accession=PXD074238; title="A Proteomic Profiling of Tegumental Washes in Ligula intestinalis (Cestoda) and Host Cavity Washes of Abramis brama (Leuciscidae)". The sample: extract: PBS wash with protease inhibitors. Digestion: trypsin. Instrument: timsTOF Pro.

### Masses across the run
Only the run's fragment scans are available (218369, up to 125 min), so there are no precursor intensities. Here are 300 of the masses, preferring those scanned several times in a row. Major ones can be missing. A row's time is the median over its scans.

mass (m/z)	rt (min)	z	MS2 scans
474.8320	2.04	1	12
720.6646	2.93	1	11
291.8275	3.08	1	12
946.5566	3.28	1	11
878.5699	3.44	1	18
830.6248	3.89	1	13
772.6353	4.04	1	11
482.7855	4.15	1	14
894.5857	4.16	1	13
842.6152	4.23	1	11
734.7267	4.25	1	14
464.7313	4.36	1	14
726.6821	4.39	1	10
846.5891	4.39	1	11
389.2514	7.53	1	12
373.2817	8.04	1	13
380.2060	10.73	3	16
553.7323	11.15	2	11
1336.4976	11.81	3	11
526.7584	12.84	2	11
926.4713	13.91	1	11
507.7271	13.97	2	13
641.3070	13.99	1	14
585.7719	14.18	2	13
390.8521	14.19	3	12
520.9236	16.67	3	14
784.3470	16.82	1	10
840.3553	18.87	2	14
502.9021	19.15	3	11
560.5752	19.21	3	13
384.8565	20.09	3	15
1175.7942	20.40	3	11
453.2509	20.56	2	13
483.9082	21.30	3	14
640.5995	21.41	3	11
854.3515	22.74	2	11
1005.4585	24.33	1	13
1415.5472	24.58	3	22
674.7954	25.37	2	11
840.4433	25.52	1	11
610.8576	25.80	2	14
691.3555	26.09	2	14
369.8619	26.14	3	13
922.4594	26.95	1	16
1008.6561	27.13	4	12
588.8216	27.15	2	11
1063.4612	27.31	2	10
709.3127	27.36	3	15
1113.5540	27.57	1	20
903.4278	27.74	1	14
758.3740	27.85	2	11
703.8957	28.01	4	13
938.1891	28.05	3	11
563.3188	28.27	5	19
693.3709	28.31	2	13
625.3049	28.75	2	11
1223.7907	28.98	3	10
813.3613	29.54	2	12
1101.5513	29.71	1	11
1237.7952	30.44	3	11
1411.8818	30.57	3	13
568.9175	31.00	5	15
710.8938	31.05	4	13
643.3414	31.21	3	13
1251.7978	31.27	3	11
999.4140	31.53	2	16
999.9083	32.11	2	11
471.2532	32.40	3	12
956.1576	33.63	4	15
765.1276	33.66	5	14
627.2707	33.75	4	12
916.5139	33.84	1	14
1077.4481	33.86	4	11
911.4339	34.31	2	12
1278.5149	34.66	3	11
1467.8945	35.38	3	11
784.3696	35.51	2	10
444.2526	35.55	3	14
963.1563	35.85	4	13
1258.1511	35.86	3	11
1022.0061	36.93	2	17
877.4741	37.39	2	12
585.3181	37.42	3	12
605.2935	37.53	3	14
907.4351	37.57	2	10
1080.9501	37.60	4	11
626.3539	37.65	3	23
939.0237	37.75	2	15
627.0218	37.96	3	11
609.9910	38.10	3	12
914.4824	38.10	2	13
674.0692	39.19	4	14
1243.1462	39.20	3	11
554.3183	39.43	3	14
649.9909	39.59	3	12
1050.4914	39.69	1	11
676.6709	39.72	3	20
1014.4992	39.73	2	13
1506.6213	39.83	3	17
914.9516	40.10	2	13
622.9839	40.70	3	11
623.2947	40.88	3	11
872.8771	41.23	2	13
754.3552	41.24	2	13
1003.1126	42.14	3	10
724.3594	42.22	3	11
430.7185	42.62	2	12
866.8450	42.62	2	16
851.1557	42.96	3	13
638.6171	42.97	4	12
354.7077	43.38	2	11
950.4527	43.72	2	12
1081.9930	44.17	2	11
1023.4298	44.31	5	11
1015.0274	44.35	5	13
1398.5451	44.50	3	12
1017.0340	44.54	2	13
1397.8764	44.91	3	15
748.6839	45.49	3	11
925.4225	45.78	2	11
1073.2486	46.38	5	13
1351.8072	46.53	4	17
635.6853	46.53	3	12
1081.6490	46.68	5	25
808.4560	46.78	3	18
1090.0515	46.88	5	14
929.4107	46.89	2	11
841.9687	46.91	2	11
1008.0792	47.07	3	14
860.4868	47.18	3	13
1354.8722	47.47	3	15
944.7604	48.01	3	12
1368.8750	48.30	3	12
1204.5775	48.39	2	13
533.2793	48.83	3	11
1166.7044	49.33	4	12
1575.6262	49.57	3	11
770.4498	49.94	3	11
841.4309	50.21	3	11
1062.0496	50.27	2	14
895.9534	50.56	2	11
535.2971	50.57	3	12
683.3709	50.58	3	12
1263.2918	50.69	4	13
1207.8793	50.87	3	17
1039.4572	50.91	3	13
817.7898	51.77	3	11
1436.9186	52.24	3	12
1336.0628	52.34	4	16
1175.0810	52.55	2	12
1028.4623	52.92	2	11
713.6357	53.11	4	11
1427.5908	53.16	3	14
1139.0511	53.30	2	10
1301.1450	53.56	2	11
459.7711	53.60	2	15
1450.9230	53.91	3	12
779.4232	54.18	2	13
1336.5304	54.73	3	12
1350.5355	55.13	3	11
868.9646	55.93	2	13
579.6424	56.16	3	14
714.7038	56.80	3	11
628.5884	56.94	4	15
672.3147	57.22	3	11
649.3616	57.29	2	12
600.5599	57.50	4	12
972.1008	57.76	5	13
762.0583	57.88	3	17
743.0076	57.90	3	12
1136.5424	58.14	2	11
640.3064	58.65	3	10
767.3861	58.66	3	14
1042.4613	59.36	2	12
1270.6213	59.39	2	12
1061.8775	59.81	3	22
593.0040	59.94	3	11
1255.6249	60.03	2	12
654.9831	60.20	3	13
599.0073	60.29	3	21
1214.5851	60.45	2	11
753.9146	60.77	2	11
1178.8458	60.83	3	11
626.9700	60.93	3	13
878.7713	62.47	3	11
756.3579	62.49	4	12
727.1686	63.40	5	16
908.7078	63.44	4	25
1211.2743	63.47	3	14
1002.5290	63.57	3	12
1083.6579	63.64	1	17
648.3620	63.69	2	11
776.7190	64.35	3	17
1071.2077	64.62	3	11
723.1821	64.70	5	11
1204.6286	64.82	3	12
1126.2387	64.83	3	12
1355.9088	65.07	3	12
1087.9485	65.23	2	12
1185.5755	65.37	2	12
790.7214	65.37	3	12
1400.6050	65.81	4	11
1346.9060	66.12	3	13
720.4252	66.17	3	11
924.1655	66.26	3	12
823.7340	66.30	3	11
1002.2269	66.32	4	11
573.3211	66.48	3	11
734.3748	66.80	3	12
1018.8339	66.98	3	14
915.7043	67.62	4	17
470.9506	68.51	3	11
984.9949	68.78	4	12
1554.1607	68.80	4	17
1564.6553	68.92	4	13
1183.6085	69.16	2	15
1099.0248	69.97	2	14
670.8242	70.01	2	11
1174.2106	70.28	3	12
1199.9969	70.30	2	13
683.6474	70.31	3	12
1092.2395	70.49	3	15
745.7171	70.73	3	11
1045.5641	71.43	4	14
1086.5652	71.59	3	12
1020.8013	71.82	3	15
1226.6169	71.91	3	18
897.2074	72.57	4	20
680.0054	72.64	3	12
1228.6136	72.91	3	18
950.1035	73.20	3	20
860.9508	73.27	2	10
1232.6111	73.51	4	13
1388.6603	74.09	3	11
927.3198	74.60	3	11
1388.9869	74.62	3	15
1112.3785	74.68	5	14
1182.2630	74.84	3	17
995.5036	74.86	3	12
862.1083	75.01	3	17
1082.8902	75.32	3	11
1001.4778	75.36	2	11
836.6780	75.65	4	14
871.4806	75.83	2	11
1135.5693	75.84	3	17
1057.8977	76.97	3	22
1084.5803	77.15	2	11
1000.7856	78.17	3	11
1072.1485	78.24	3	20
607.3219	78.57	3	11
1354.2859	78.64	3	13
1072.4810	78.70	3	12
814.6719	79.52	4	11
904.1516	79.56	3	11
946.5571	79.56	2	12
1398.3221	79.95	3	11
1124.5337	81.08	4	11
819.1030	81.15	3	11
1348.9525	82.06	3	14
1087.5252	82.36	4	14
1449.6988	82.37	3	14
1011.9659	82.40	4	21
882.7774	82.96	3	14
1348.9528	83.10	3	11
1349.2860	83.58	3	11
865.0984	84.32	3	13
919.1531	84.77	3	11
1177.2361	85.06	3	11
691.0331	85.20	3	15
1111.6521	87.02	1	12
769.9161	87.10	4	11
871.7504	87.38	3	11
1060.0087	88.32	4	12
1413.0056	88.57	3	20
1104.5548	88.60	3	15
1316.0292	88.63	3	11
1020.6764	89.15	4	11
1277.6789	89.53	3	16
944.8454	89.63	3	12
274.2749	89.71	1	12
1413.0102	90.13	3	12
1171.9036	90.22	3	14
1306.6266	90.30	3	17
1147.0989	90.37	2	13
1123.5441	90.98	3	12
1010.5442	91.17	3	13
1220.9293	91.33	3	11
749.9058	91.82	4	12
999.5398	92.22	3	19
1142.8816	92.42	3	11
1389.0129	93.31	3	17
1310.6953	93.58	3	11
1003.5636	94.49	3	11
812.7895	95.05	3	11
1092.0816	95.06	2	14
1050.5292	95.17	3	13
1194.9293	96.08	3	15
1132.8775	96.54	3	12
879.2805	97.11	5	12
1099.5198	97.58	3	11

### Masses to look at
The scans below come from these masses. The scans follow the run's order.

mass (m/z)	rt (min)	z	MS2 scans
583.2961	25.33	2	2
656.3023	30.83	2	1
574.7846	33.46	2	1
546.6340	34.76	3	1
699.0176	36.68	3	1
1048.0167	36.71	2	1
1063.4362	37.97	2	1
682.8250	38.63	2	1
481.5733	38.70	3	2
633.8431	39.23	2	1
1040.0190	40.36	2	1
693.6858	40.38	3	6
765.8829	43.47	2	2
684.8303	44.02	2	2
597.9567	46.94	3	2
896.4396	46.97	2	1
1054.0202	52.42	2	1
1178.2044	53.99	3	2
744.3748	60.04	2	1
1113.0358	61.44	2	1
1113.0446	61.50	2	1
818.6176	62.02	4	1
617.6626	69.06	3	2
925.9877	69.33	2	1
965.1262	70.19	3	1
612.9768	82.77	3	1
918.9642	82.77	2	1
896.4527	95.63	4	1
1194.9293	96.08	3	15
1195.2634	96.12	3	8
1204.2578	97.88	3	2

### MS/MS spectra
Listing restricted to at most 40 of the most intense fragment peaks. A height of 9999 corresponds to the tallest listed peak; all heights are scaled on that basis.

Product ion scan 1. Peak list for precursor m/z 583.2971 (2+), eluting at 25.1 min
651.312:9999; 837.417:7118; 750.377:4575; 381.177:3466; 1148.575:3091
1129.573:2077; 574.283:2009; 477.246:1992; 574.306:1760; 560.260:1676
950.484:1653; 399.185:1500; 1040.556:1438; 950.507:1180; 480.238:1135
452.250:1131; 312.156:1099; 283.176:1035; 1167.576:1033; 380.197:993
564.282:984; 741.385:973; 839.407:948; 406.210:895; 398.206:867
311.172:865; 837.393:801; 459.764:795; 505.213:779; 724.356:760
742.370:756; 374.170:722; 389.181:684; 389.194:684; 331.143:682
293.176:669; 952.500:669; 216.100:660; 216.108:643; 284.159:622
Plausible peptides:
#1 QSISVSSAQMK - near certain
Ions assigned: 651.312 y6 | 837.417 y8 | 750.377 y7 | 574.283 prec-H2O(2+) | 477.246 y4 | 399.185 b4-NH3 | 950.507 y9 | 312.156 b3-NH3 | 564.282 y5 | 406.210 y3 | 398.206 b4-H2O | 311.172 b3-H2O | 742.370 b8-H2O | 374.170 internal SSAQ | 389.181 y3-NH3 | 331.143 internal AQM | 216.100 b2

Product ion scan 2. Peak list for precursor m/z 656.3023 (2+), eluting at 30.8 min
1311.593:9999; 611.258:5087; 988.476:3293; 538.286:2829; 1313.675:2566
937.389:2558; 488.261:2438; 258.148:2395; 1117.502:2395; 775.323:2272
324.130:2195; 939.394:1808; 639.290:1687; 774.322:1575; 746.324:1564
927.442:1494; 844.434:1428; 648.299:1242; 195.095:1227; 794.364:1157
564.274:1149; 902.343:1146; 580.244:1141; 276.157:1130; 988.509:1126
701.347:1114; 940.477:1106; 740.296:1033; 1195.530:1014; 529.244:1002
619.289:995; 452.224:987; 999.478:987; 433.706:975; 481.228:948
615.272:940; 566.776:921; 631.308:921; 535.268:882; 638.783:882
Plausible peptides:
#1 GHEGVMYYVEK - near certain
Ions assigned: 1311.593 prec | 611.258 b6 | 988.476 y8 | 538.286 y4 | 937.389 b8 | 258.148 y2-H2O | 324.130 b3 | 774.322 b7 | 746.324 a7 | 276.157 y2 | 701.347 y5

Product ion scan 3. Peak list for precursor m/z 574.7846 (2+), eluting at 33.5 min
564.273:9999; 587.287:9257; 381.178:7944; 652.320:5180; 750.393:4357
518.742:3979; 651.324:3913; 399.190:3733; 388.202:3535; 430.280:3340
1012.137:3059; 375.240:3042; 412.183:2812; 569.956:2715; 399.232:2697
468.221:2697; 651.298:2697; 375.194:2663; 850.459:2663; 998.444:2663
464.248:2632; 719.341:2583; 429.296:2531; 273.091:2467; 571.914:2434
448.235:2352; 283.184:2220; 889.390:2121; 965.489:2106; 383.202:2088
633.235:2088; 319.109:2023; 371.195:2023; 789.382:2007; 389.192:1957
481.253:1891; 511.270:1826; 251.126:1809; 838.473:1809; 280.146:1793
Against scan 1, this peptide measures about 17.03 Da lighter. Shared peaks include that scan's y5, y6 and y7.
Plausible peptides:
#1 [Gln->pyro-Glu]-QSISVSSAQMK - very likely
Ions assigned: 564.273 y5 | 381.178 b4-H2O | 750.393 y7 | 651.324 y6 | 399.190 b4 | 388.202 y3-H2O | 371.195 a4 | 389.192 y3-NH3

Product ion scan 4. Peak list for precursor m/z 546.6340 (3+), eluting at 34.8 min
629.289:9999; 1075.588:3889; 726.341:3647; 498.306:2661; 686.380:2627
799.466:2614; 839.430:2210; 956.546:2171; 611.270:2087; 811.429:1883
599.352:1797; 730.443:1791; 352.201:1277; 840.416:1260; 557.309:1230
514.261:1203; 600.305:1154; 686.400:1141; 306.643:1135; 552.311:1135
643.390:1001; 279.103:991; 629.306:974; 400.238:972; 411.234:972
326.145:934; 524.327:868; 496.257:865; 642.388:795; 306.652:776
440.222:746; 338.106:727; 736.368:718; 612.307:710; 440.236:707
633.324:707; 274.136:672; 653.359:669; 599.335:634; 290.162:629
Plausible peptides:
#1 ELRDDPIISTHLTK - near certain
Ions assigned: 629.289 b5 | 726.341 b6 | 498.306 y4 | 686.380 y6 | 799.466 y7 | 839.430 b7 | 611.270 b5-H2O | 811.429 a7 | 599.352 y5 | 352.201 internal THL | 514.261 b4 | 400.238 y7(2+) | 326.145 internal STH | 496.257 b4-H2O

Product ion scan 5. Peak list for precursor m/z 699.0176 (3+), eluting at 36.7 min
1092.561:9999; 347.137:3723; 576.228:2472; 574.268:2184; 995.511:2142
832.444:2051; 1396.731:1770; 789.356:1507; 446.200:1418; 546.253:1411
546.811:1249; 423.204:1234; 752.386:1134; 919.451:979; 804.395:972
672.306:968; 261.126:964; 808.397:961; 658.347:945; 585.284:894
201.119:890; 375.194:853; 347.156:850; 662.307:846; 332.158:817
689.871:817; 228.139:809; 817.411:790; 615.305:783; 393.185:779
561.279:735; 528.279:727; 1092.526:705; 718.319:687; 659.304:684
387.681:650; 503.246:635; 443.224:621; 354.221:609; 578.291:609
Plausible peptides:
#1 AQM[Oxidation]VQQSLTPYAEDLKEK - very likely
Ions assigned: 1092.561 y9 | 347.137 b3 | 576.228 internal PYAED | 574.268 b5 | 995.511 y8 | 832.444 y7 | 789.356 b7 | 446.200 b4 | 752.386 y13-H2O(2+) | 261.126 internal PY | 443.224 internal VQQS

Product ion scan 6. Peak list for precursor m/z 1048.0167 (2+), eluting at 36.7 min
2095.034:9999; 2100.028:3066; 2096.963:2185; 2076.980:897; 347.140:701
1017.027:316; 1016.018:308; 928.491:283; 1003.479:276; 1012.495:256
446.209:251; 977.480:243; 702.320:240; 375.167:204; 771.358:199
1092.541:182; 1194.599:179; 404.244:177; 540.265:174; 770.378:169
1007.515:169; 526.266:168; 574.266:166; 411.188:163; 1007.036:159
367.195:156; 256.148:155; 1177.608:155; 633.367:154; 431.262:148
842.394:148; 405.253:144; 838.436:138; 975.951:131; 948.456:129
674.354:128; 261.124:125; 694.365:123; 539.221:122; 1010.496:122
Same neutral mass as scan 5, in a different charge state and at about the same time. Shared peaks include scan 5's b3, b4, b5 and y9.
Plausible peptides:
#1 AQM[Oxidation]VQQSLTPYAEDLKEK - very likely
Ions assigned: 347.140 b3 | 1016.018 prec-CH4SO(2+) | 1003.479 b9 | 1012.495 y17(2+) | 446.209 b4 | 977.480 y8-H2O | 702.320 b6 | 771.358 b7-H2O | 1092.541 y9 | 404.244 y3 | 574.266 b5 | 838.436 b8-CH4SO | 948.456 y16(2+)

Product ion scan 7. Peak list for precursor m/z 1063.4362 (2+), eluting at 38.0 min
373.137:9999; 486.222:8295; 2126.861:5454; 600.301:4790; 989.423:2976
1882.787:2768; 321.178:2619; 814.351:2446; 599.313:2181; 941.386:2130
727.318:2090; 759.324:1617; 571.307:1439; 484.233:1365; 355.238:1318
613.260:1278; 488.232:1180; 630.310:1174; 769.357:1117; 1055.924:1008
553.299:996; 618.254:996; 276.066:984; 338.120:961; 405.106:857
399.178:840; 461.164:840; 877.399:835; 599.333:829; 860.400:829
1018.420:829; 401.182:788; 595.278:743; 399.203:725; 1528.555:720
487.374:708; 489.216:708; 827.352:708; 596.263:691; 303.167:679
Plausible peptides:
#1 DEQLLC[Carbamidomethyl]TEC[Carbamidomethyl]YSNEYSSK - near certain
Ions assigned: 373.137 b3 | 486.222 b4 | 989.423 b8 | 321.178 y3 | 814.351 y7 | 599.313 b5 | 941.386 y15(2+) | 727.318 y6 | 759.324 b6 | 571.307 a5 | 484.233 y4 | 595.278 y5-H2O | 489.216 y8(2+) | 596.263 y5-NH3 | 303.167 y3-H2O

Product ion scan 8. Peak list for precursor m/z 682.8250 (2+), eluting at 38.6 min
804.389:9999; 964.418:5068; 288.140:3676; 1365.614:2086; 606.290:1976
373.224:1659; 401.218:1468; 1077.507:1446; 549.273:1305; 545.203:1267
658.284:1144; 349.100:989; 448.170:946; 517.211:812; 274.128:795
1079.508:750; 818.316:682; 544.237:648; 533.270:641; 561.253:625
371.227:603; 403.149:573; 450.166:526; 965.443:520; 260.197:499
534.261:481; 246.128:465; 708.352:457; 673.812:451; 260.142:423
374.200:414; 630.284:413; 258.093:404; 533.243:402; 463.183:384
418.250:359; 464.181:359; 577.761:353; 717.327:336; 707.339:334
Plausible peptides:
#1 MGVLC[Carbamidomethyl]PTGC[Carbamidomethyl]ELK - near certain
Ions assigned: 804.389 y7 | 964.418 y8 | 288.140 b3 | 606.290 y5 | 373.224 a4 | 401.218 b4 | 1077.507 y9 | 549.273 y4 | 545.203 internal PTGC[Carbamidomethyl]E | 658.284 internal PTGC[Carbamidomethyl]EL | 561.253 b5 | 371.227 y3-H2O | 260.197 y2 | 673.812 prec-H2O(2+) | 260.142 a3 | 258.093 internal C[Carbamidomethyl]P | 707.339 y6

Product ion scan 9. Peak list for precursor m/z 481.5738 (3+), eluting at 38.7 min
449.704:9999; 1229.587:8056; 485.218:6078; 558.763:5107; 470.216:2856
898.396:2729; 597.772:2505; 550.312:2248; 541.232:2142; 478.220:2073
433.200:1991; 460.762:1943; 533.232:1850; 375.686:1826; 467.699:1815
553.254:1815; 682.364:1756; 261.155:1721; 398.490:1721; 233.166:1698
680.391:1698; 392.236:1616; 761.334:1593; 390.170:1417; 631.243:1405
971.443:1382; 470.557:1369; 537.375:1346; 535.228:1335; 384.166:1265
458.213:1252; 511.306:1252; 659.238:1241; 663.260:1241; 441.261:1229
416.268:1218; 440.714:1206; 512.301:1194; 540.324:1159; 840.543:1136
Plausible peptides:
#1 NVLFAHLDDNER - near certain
Ions assigned: 449.704 y7(2+) | 1229.587 y10 | 485.218 y8(2+) | 558.763 y9(2+) | 898.396 y7 | 533.232 y4 | 682.364 b6 | 761.334 y6 | 631.243 y5-NH3

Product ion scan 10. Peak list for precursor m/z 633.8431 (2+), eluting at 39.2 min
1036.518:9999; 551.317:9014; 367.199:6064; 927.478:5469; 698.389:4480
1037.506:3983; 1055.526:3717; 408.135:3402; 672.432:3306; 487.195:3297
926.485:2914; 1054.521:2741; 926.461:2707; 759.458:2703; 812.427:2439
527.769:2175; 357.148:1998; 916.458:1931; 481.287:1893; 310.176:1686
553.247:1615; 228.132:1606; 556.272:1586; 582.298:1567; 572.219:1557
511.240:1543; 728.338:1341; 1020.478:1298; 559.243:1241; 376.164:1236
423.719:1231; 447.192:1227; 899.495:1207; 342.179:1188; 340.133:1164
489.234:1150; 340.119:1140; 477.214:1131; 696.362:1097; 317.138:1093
Plausible peptides:
#1 LVQNNFALGYK - near certain
Ions assigned: 551.317 y5 | 367.199 y3 | 698.389 y6 | 1037.506 y9-NH3 | 926.485 y8 | 1054.521 y9 | 812.427 y7 | 527.769 y9(2+) | 310.176 y2 | 376.164 internal NNF | 342.179 internal VQN

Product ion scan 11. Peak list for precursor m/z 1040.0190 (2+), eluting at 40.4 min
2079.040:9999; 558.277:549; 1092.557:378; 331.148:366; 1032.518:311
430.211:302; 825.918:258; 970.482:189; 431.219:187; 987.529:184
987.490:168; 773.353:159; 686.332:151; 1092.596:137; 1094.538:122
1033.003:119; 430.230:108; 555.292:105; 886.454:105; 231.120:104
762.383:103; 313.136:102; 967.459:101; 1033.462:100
Against scan 6, this peptide measures about 16.00 Da lighter. The peaks in common include scan 6's y9. Moved by the same mass: scan 6's b3 to 331.148, b4 to 430.211, b5 to 558.277, b6 to 686.332, b9 to 987.490.
Plausible peptides:
#1 AQMVQQSLTPYAEDLKEK - very likely
Ions assigned: 2079.040 prec | 558.277 b5 | 1092.557 y9 | 331.148 b3 | 430.211 b4 | 970.482 b9-NH3 | 987.490 b9 | 773.353 b7 | 686.332 b6 | 886.454 b8 | 313.136 b3-H2O

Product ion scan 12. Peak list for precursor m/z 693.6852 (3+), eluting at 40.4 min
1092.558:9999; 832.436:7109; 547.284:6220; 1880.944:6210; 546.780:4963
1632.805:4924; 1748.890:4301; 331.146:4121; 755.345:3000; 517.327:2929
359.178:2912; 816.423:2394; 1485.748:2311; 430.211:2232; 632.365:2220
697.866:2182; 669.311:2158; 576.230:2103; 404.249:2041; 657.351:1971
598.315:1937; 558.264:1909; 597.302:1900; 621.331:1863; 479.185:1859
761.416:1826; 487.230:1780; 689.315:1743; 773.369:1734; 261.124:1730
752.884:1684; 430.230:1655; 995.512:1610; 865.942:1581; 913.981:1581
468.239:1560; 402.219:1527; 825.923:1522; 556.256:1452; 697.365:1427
The same neutral mass as scan 11, in a different charge state and at about the same time. Recurring here: that scan's b3, b4, b5, b7 and y9.
Plausible peptides:
#1 AQMVQQSLTPYAEDLKEK - near certain
Ions assigned: 1092.558 y9 | 832.436 y7 | 547.284 y9(2+) 13C | 546.780 y9(2+) | 1632.805 y14-NH3 | 1748.890 y15 | 331.146 b3 | 755.345 b7-H2O | 517.327 y4 | 816.423 y14-H2O(2+) | 430.211 b4 | 632.365 y5 | 697.866 y12(2+) 13C | 669.311 b6-NH3 | 576.230 internal PYAED | 404.249 y3 | 558.264 b5 | 597.302 y10(2+) | 761.416 y6 | 487.230 internal QMVQ | 689.315 internal PYAEDL | 773.369 b7 | 261.124 internal PY | 752.884 y13-NH3(2+) | 430.230 internal QSLT | 995.512 y8 | 865.942 y15-H2O(2+) | 402.219 a4 | 697.365 y12(2+)

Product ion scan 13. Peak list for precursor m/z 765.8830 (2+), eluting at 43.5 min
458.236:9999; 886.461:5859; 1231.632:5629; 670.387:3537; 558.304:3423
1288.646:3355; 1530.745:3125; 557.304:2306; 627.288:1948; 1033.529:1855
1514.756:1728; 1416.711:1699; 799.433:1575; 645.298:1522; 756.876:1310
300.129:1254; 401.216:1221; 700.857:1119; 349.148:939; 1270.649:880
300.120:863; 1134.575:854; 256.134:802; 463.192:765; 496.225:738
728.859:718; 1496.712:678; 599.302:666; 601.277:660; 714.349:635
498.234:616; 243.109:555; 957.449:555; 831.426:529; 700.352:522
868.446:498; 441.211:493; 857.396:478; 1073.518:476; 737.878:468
Plausible peptides:
#1 GGQGPTFSELVGPER - near certain
Ions assigned: 458.236 y4 | 886.461 y8 | 1231.632 y11 | 670.387 y6 | 1288.646 y12 | 1530.745 prec | 557.304 y5 | 627.288 b7-H2O | 1033.529 y9 | 1416.711 y13 | 799.433 y7 | 645.298 b7 | 756.876 prec-H2O(2+) | 300.129 b4 | 401.216 y3 | 1270.649 y12-H2O | 1134.575 y10 | 728.859 y14-NH3(2+) | 498.234 b6 | 243.109 b3 | 700.352 y13-NH3(2+) | 868.446 y8-H2O | 441.211 y4-NH3 | 1073.518 b11

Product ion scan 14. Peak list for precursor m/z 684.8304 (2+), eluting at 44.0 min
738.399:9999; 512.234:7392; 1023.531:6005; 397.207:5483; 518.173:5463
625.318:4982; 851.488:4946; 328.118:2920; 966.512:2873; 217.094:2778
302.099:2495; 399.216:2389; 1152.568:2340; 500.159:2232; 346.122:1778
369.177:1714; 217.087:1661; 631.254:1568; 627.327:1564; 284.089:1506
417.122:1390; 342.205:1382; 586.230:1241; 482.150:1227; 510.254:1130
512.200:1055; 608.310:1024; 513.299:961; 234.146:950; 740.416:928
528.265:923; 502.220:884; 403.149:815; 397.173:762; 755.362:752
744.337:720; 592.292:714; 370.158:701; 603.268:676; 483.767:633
Plausible peptides:
#1 TDEGDILLDYSK - near certain
Ions assigned: 738.399 y6 | 512.234 y4 | 1023.531 y9 | 397.207 y3 | 518.173 b5 | 625.318 y5 | 851.488 y7 | 328.118 b3-H2O | 966.512 y8 | 302.099 internal DEG | 1152.568 y10 | 500.159 b5-H2O | 346.122 b3 | 631.254 b6 | 284.089 internal DEG-H2O | 417.122 internal DEGD | 342.205 internal DIL | 234.146 y2 | 403.149 b4 | 744.337 b7 | 483.767 y8(2+)

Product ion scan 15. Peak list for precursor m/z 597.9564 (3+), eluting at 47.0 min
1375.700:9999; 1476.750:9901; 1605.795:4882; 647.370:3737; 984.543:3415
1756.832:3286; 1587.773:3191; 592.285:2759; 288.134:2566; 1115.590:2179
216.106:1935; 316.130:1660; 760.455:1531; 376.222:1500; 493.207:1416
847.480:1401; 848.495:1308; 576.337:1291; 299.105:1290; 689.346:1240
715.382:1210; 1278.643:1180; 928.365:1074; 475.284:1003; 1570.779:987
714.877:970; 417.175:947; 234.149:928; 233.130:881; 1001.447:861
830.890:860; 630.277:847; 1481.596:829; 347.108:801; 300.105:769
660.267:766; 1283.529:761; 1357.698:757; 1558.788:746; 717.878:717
Plausible peptides:
#1 WETPYMHSLATVAASK - near certain
Ions assigned: 1375.700 y13 | 1476.750 y14 | 1605.795 y15 | 647.370 y7 | 984.543 y10 | 1587.773 y15-H2O | 592.285 prec-NH3(3+) | 288.134 a2 | 1115.590 y11 | 316.130 b2 | 760.455 y8 | 376.222 y4 | 493.207 internal TPYM | 847.480 y9 | 576.337 y6 | 1278.643 y12 | 475.284 y5 | 417.175 b3 | 234.149 y2 | 1357.698 y13-H2O

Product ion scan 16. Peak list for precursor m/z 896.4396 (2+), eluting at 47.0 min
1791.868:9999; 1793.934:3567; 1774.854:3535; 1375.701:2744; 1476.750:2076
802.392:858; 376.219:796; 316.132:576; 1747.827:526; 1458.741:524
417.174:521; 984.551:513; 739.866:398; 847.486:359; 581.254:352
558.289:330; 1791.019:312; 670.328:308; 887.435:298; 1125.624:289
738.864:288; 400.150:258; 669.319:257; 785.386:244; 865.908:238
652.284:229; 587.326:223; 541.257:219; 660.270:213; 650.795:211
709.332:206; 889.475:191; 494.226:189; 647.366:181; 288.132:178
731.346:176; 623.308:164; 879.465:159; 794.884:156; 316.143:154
Same neutral mass as scan 15, at another charge and at about the same time. Recurring here: scan 15's b2, b3, y4, y7, y9, y10, y13 and y14.
Plausible peptides:
#1 WETPYMHSLATVAASK - very likely
Ions assigned: 1791.868 prec | 1375.701 y13 | 1476.750 y14 | 376.219 y4 | 316.132 b2 | 1458.741 y14-H2O | 417.174 b3 | 984.551 y10 | 847.486 y9 | 558.289 y11(2+) | 887.435 prec-H2O(2+) | 647.366 y7 | 288.132 a2 | 794.884 y15-NH3(2+)

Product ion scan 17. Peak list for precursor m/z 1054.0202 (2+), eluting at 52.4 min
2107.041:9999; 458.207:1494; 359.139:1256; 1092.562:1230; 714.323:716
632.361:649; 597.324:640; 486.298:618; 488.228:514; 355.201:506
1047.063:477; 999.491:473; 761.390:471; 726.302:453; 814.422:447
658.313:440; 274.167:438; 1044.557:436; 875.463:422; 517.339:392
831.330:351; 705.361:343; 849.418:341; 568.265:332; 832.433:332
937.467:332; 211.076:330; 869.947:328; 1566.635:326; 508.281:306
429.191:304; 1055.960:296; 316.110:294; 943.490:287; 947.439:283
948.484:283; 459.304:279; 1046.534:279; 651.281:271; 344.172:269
Plausible peptides:
#1 [Formyl]-AQMVQQSLTPYAEDLKEK - toss-up
Ions assigned: 2107.041 prec | 458.207 b4 | 359.139 b3 | 1092.562 y9 | 714.323 b6 | 632.361 y5 | 761.390 y6 | 814.422 y7-H2O | 517.339 y4 | 568.265 b5-H2O | 832.433 y7

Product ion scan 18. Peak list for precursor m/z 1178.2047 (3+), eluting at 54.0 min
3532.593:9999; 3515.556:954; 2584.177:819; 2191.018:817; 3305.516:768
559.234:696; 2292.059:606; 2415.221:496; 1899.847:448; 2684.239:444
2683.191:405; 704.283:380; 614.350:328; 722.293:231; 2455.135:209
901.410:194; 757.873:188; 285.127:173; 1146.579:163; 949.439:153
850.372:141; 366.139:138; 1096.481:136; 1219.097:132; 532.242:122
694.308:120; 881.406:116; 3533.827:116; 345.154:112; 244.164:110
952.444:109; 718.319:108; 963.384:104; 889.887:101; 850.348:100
Plausible peptides:
#1 DLGDGTYQVEYTPYEEGTHSVEVAYDSSPVPK - very likely
Ions assigned: 3532.593 prec | 2584.177 y23 | 2191.018 y20 | 559.234 b6 | 2292.059 y21 | 2683.191 y24 | 704.283 b7-H2O | 614.350 y6 | 722.293 b7 | 2455.135 y22 | 757.873 y14(2+) | 949.439 b9 | 244.164 y2 | 850.348 b8

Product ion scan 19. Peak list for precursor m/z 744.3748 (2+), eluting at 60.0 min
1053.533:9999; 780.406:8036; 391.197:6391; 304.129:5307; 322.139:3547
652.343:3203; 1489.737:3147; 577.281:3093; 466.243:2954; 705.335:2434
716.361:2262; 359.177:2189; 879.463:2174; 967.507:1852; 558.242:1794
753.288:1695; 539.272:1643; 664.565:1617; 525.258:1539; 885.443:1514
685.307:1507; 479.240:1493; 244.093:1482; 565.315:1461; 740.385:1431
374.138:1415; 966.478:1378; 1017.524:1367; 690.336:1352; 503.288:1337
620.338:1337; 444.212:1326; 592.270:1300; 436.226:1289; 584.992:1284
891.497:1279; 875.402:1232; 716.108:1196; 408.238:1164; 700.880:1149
Plausible peptides:
#1 SSFISSVQSVFSGR - near certain
Ions assigned: 1053.533 y10 | 780.406 y7 | 391.197 internal VFSG | 304.129 b3-H2O | 322.139 b3 | 652.343 y6 | 466.243 y4 | 879.463 y8 | 565.315 y5 | 690.336 b7-H2O

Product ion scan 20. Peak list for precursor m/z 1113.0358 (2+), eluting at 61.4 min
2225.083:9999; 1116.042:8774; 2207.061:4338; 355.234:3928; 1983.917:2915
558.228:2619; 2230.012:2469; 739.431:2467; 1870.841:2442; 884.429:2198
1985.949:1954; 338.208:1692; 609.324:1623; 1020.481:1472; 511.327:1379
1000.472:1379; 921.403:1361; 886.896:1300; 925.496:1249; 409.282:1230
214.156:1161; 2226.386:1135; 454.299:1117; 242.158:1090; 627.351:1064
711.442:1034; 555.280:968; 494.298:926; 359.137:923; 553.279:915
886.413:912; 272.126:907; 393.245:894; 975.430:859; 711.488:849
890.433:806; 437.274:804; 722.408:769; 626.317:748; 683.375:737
Plausible peptides: unknown

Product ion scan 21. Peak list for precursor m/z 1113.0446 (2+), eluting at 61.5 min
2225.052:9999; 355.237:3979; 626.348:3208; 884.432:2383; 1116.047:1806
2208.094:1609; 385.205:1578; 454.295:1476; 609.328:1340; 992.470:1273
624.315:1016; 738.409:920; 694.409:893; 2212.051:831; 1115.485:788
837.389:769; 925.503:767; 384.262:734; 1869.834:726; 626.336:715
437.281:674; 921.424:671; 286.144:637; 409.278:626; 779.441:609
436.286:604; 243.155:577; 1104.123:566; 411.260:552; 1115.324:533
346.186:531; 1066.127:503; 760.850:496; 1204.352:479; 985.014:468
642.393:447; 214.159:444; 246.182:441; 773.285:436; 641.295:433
Plausible peptides: unidentified

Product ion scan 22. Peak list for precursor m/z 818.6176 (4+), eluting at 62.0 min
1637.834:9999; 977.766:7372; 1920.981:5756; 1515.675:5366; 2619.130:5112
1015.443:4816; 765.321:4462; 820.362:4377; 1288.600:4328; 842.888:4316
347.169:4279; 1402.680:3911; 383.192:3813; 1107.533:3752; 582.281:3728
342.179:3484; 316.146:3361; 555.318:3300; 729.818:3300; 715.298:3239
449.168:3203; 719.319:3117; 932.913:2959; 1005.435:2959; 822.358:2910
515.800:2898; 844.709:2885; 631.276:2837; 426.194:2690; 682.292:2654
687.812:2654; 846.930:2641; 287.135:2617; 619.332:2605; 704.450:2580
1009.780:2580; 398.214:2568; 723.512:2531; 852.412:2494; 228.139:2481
Plausible peptides: unassigned

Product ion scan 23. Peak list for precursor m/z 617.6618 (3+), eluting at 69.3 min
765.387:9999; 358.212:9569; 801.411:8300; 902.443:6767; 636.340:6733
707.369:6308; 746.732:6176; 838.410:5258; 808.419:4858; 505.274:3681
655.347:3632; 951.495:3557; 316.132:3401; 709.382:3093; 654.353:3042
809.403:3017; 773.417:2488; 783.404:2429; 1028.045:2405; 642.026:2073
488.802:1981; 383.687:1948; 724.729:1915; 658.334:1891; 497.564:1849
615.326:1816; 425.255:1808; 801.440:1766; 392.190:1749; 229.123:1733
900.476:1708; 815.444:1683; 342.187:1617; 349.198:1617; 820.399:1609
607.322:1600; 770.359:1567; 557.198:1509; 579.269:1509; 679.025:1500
Plausible peptides:
#1 PALAATEFVLMTTFPNK - very likely
Ions assigned: 358.212 y3 | 801.411 b8 | 636.340 b7-H2O | 707.369 y6 | 838.410 y7 | 505.274 y4 | 951.495 y8 | 773.417 a8 | 783.404 b8-H2O | 900.476 b9 | 820.399 y7-H2O

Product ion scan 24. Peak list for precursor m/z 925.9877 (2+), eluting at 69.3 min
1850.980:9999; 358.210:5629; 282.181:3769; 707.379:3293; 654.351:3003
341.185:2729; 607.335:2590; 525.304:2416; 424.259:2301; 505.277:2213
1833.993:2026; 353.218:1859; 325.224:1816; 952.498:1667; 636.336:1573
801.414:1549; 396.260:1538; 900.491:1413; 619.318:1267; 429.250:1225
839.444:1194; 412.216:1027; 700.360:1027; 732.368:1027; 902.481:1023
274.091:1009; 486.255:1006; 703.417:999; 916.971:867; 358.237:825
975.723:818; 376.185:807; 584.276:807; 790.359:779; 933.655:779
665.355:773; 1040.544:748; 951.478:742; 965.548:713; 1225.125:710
Same neutral mass as scan 23, in a different charge state and at about the same time. The peaks in common include that scan's b8, b9, y3, y4 and y6.
Plausible peptides:
#1 PALAATEFVLMTTFPNK - near certain
Ions assigned: 1850.980 prec | 358.210 y3 | 282.181 b3 | 707.379 y6 | 654.351 b7 | 341.185 y3-NH3 | 525.304 b6 | 424.259 b5 | 505.277 y4 | 353.218 b4 | 325.224 a4 | 636.336 b7-H2O | 801.414 b8 | 396.260 a5 | 900.491 b9 | 916.971 prec-H2O(2+) | 376.185 internal EFV

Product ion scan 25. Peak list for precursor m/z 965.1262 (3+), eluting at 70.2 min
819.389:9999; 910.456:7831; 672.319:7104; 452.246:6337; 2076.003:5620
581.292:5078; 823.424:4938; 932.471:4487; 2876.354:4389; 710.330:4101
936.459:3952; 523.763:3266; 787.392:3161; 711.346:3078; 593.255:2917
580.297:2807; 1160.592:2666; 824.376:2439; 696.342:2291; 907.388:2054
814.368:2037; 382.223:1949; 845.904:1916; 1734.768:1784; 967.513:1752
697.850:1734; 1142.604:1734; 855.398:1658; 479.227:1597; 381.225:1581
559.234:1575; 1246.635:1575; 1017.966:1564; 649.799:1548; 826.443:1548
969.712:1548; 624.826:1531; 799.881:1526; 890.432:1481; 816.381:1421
Plausible peptides:
#1 [Acetyl]-SDEGKLFIGGLSYDTTEQSLEEAFSK - very likely
Ions assigned: 819.389 b7 | 910.456 y8 | 672.319 b6 | 452.246 y4 | 581.292 y5 | 823.424 y7 | 932.471 b8 | 710.330 y6 | 523.763 b10(2+) | 580.297 b11(2+) | 824.376 y14(2+) | 696.342 b13-H2O(2+) | 1734.768 y15 | 855.398 b16-NH3(2+) | 559.234 b5 | 1246.635 b12

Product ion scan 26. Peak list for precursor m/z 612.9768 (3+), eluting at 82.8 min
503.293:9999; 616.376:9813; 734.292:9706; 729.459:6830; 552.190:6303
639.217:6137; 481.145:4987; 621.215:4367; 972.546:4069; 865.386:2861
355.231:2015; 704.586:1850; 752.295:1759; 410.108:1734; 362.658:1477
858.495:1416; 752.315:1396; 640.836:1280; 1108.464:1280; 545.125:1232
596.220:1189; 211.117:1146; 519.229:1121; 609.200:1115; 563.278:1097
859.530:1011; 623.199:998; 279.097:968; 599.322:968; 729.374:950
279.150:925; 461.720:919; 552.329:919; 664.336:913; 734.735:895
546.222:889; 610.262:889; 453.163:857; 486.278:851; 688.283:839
Plausible peptides:
#1 C[Pyro-carbamidomethyl]EHAASIINELLQSIR - likely
Ions assigned: 503.293 y4 | 616.376 y5 | 734.292 b7-H2O | 729.459 y6 | 552.190 b5 | 639.217 b6 | 481.145 b4 | 621.215 b6-H2O | 972.546 y8 | 865.386 b8 | 355.231 internal LLQ | 752.295 b7 | 410.108 b3 | 858.495 y7 | 1108.464 b10 | 546.222 b10-NH3(2+)

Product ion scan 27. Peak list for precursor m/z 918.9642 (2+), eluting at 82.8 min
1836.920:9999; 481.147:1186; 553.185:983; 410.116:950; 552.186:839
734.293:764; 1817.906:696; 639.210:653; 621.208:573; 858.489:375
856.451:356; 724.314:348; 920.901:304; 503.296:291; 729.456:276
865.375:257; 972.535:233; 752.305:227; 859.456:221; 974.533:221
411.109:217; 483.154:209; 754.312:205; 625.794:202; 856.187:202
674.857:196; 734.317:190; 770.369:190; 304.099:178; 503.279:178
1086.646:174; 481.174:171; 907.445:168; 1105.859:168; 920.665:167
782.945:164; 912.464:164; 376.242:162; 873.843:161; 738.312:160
Plausible peptides:
#1 C[Pyro-carbamidomethyl]EHAASIINELLQSIR - likely
Ions assigned: 1836.920 prec | 481.147 b4 | 410.116 b3 | 552.186 b5 | 734.293 b7-H2O | 639.210 b6 | 621.208 b6-H2O | 858.489 y7 | 503.296 y4 | 729.456 y6 | 865.375 b8 | 972.535 y8 | 752.305 b7 | 782.945 y14(2+)

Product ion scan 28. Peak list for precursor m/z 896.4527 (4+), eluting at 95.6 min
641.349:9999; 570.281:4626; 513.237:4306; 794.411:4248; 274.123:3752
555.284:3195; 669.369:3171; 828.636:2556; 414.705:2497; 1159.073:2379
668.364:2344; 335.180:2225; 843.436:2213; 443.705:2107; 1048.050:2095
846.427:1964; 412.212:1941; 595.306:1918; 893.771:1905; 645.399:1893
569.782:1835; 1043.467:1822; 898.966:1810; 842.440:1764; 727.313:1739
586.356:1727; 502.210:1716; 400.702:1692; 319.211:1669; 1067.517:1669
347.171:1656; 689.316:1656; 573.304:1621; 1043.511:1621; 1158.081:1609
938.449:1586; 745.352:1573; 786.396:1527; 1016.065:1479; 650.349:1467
Plausible peptides:
#1 SPQELLC[Carbamidomethyl]GASLISDEWILTAAHC[Carbamidomethyl]ILYPPWNK - toss-up
Ions assigned: 641.349 y5 | 555.284 b5 | 668.364 b6 | 1043.467 b10 | 898.966 y15(2+) | 842.440 y14(2+) | 938.449 b9-H2O | 650.349 b6-H2O

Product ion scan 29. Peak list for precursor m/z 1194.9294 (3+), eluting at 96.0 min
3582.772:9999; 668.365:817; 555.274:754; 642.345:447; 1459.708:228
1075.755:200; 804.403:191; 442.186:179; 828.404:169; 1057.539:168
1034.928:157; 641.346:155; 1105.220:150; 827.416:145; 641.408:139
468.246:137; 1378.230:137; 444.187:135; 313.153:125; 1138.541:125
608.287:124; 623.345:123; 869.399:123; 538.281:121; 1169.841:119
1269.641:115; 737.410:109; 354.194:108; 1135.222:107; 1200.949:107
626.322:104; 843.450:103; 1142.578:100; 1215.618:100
Plausible peptides:
#1 SPQELLC[Carbamidomethyl]GASLISDEWILTAAHC[Carbamidomethyl]ILYPPWNK - very likely
Ions assigned: 3582.772 prec | 668.365 b6 | 555.274 b5 | 804.403 y6 | 442.186 b4 | 828.404 b7 | 641.346 y5 | 313.153 b3 | 1138.541 b11-H2O | 1269.641 b12

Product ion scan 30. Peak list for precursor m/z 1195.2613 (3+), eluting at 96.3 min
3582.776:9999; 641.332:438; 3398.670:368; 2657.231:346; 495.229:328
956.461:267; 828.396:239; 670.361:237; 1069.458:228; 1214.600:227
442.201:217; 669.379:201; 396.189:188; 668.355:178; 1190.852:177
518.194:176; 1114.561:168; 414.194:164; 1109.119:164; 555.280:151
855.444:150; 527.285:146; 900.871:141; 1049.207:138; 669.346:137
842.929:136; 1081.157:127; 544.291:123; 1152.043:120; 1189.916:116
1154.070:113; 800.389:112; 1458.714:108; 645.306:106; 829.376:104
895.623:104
Plausible peptides: no peptide assigned

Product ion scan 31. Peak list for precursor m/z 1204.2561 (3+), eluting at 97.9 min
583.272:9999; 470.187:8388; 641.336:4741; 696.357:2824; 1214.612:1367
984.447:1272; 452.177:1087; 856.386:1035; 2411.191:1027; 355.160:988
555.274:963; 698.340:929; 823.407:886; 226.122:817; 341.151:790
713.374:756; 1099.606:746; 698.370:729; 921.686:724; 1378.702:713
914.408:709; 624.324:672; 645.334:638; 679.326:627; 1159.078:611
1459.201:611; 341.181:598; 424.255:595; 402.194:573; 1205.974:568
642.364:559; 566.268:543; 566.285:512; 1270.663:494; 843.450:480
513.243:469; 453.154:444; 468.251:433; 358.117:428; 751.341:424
Plausible peptides:
#1 [Formyl]-SPQELLC[Carbamidomethyl]GASLISDEWILTAAHC[Carbamidomethyl]ILYPPWNK - toss-up
Ions assigned: 583.272 b5 | 470.187 b4 | 641.336 y5 | 696.357 b6 | 984.447 b9 | 452.177 b4-H2O | 856.386 b7 | 355.160 internal PQE | 555.274 a5 | 341.151 b3 | 679.326 b6-NH3 | 1270.663 y21(2+)

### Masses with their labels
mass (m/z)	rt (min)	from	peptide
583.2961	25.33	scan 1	QSISVSSAQMK
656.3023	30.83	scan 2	GHEGVMYYVEK
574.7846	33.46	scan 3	[Gln->pyro-Glu]-QSISVSSAQMK
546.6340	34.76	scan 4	ELRDDPIISTHLTK
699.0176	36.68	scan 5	AQM[Oxidation]VQQSLTPYAEDLKEK
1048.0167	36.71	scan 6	AQM[Oxidation]VQQSLTPYAEDLKEK
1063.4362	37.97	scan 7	DEQLLC[Carbamidomethyl]TEC[Carbamidomethyl]YSNEYSSK
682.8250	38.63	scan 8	MGVLC[Carbamidomethyl]PTGC[Carbamidomethyl]ELK
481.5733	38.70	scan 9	NVLFAHLDDNER
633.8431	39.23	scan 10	LVQNNFALGYK
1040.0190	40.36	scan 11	AQMVQQSLTPYAEDLKEK
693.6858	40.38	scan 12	AQMVQQSLTPYAEDLKEK
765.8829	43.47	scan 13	GGQGPTFSELVGPER
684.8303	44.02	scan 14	TDEGDILLDYSK
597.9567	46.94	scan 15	WETPYMHSLATVAASK
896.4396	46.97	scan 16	WETPYMHSLATVAASK
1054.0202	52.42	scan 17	[Formyl]-AQMVQQSLTPYAEDLKEK (only a guess)
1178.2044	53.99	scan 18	DLGDGTYQVEYTPYEEGTHSVEVAYDSSPVPK
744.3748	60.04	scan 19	SSFISSVQSVFSGR
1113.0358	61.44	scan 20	not assigned
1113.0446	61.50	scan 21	not assigned
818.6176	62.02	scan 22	not assigned
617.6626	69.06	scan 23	PALAATEFVLMTTFPNK
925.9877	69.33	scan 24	PALAATEFVLMTTFPNK
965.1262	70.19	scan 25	[Acetyl]-SDEGKLFIGGLSYDTTEQSLEEAFSK
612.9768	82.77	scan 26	C[Pyro-carbamidomethyl]EHAASIINELLQSIR (uncertain)
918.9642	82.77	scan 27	C[Pyro-carbamidomethyl]EHAASIINELLQSIR (uncertain)
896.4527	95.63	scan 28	SPQELLC[Carbamidomethyl]GASLISDEWILTAAHC[Carbamidomethyl]ILYPPWNK (uncertain)
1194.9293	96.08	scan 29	SPQELLC[Carbamidomethyl]GASLISDEWILTAAHC[Carbamidomethyl]ILYPPWNK
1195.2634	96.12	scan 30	not assigned
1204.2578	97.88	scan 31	[Formyl]-SPQELLC[Carbamidomethyl]GASLISDEWILTAAHC[Carbamidomethyl]ILYPPWNK (only a guess)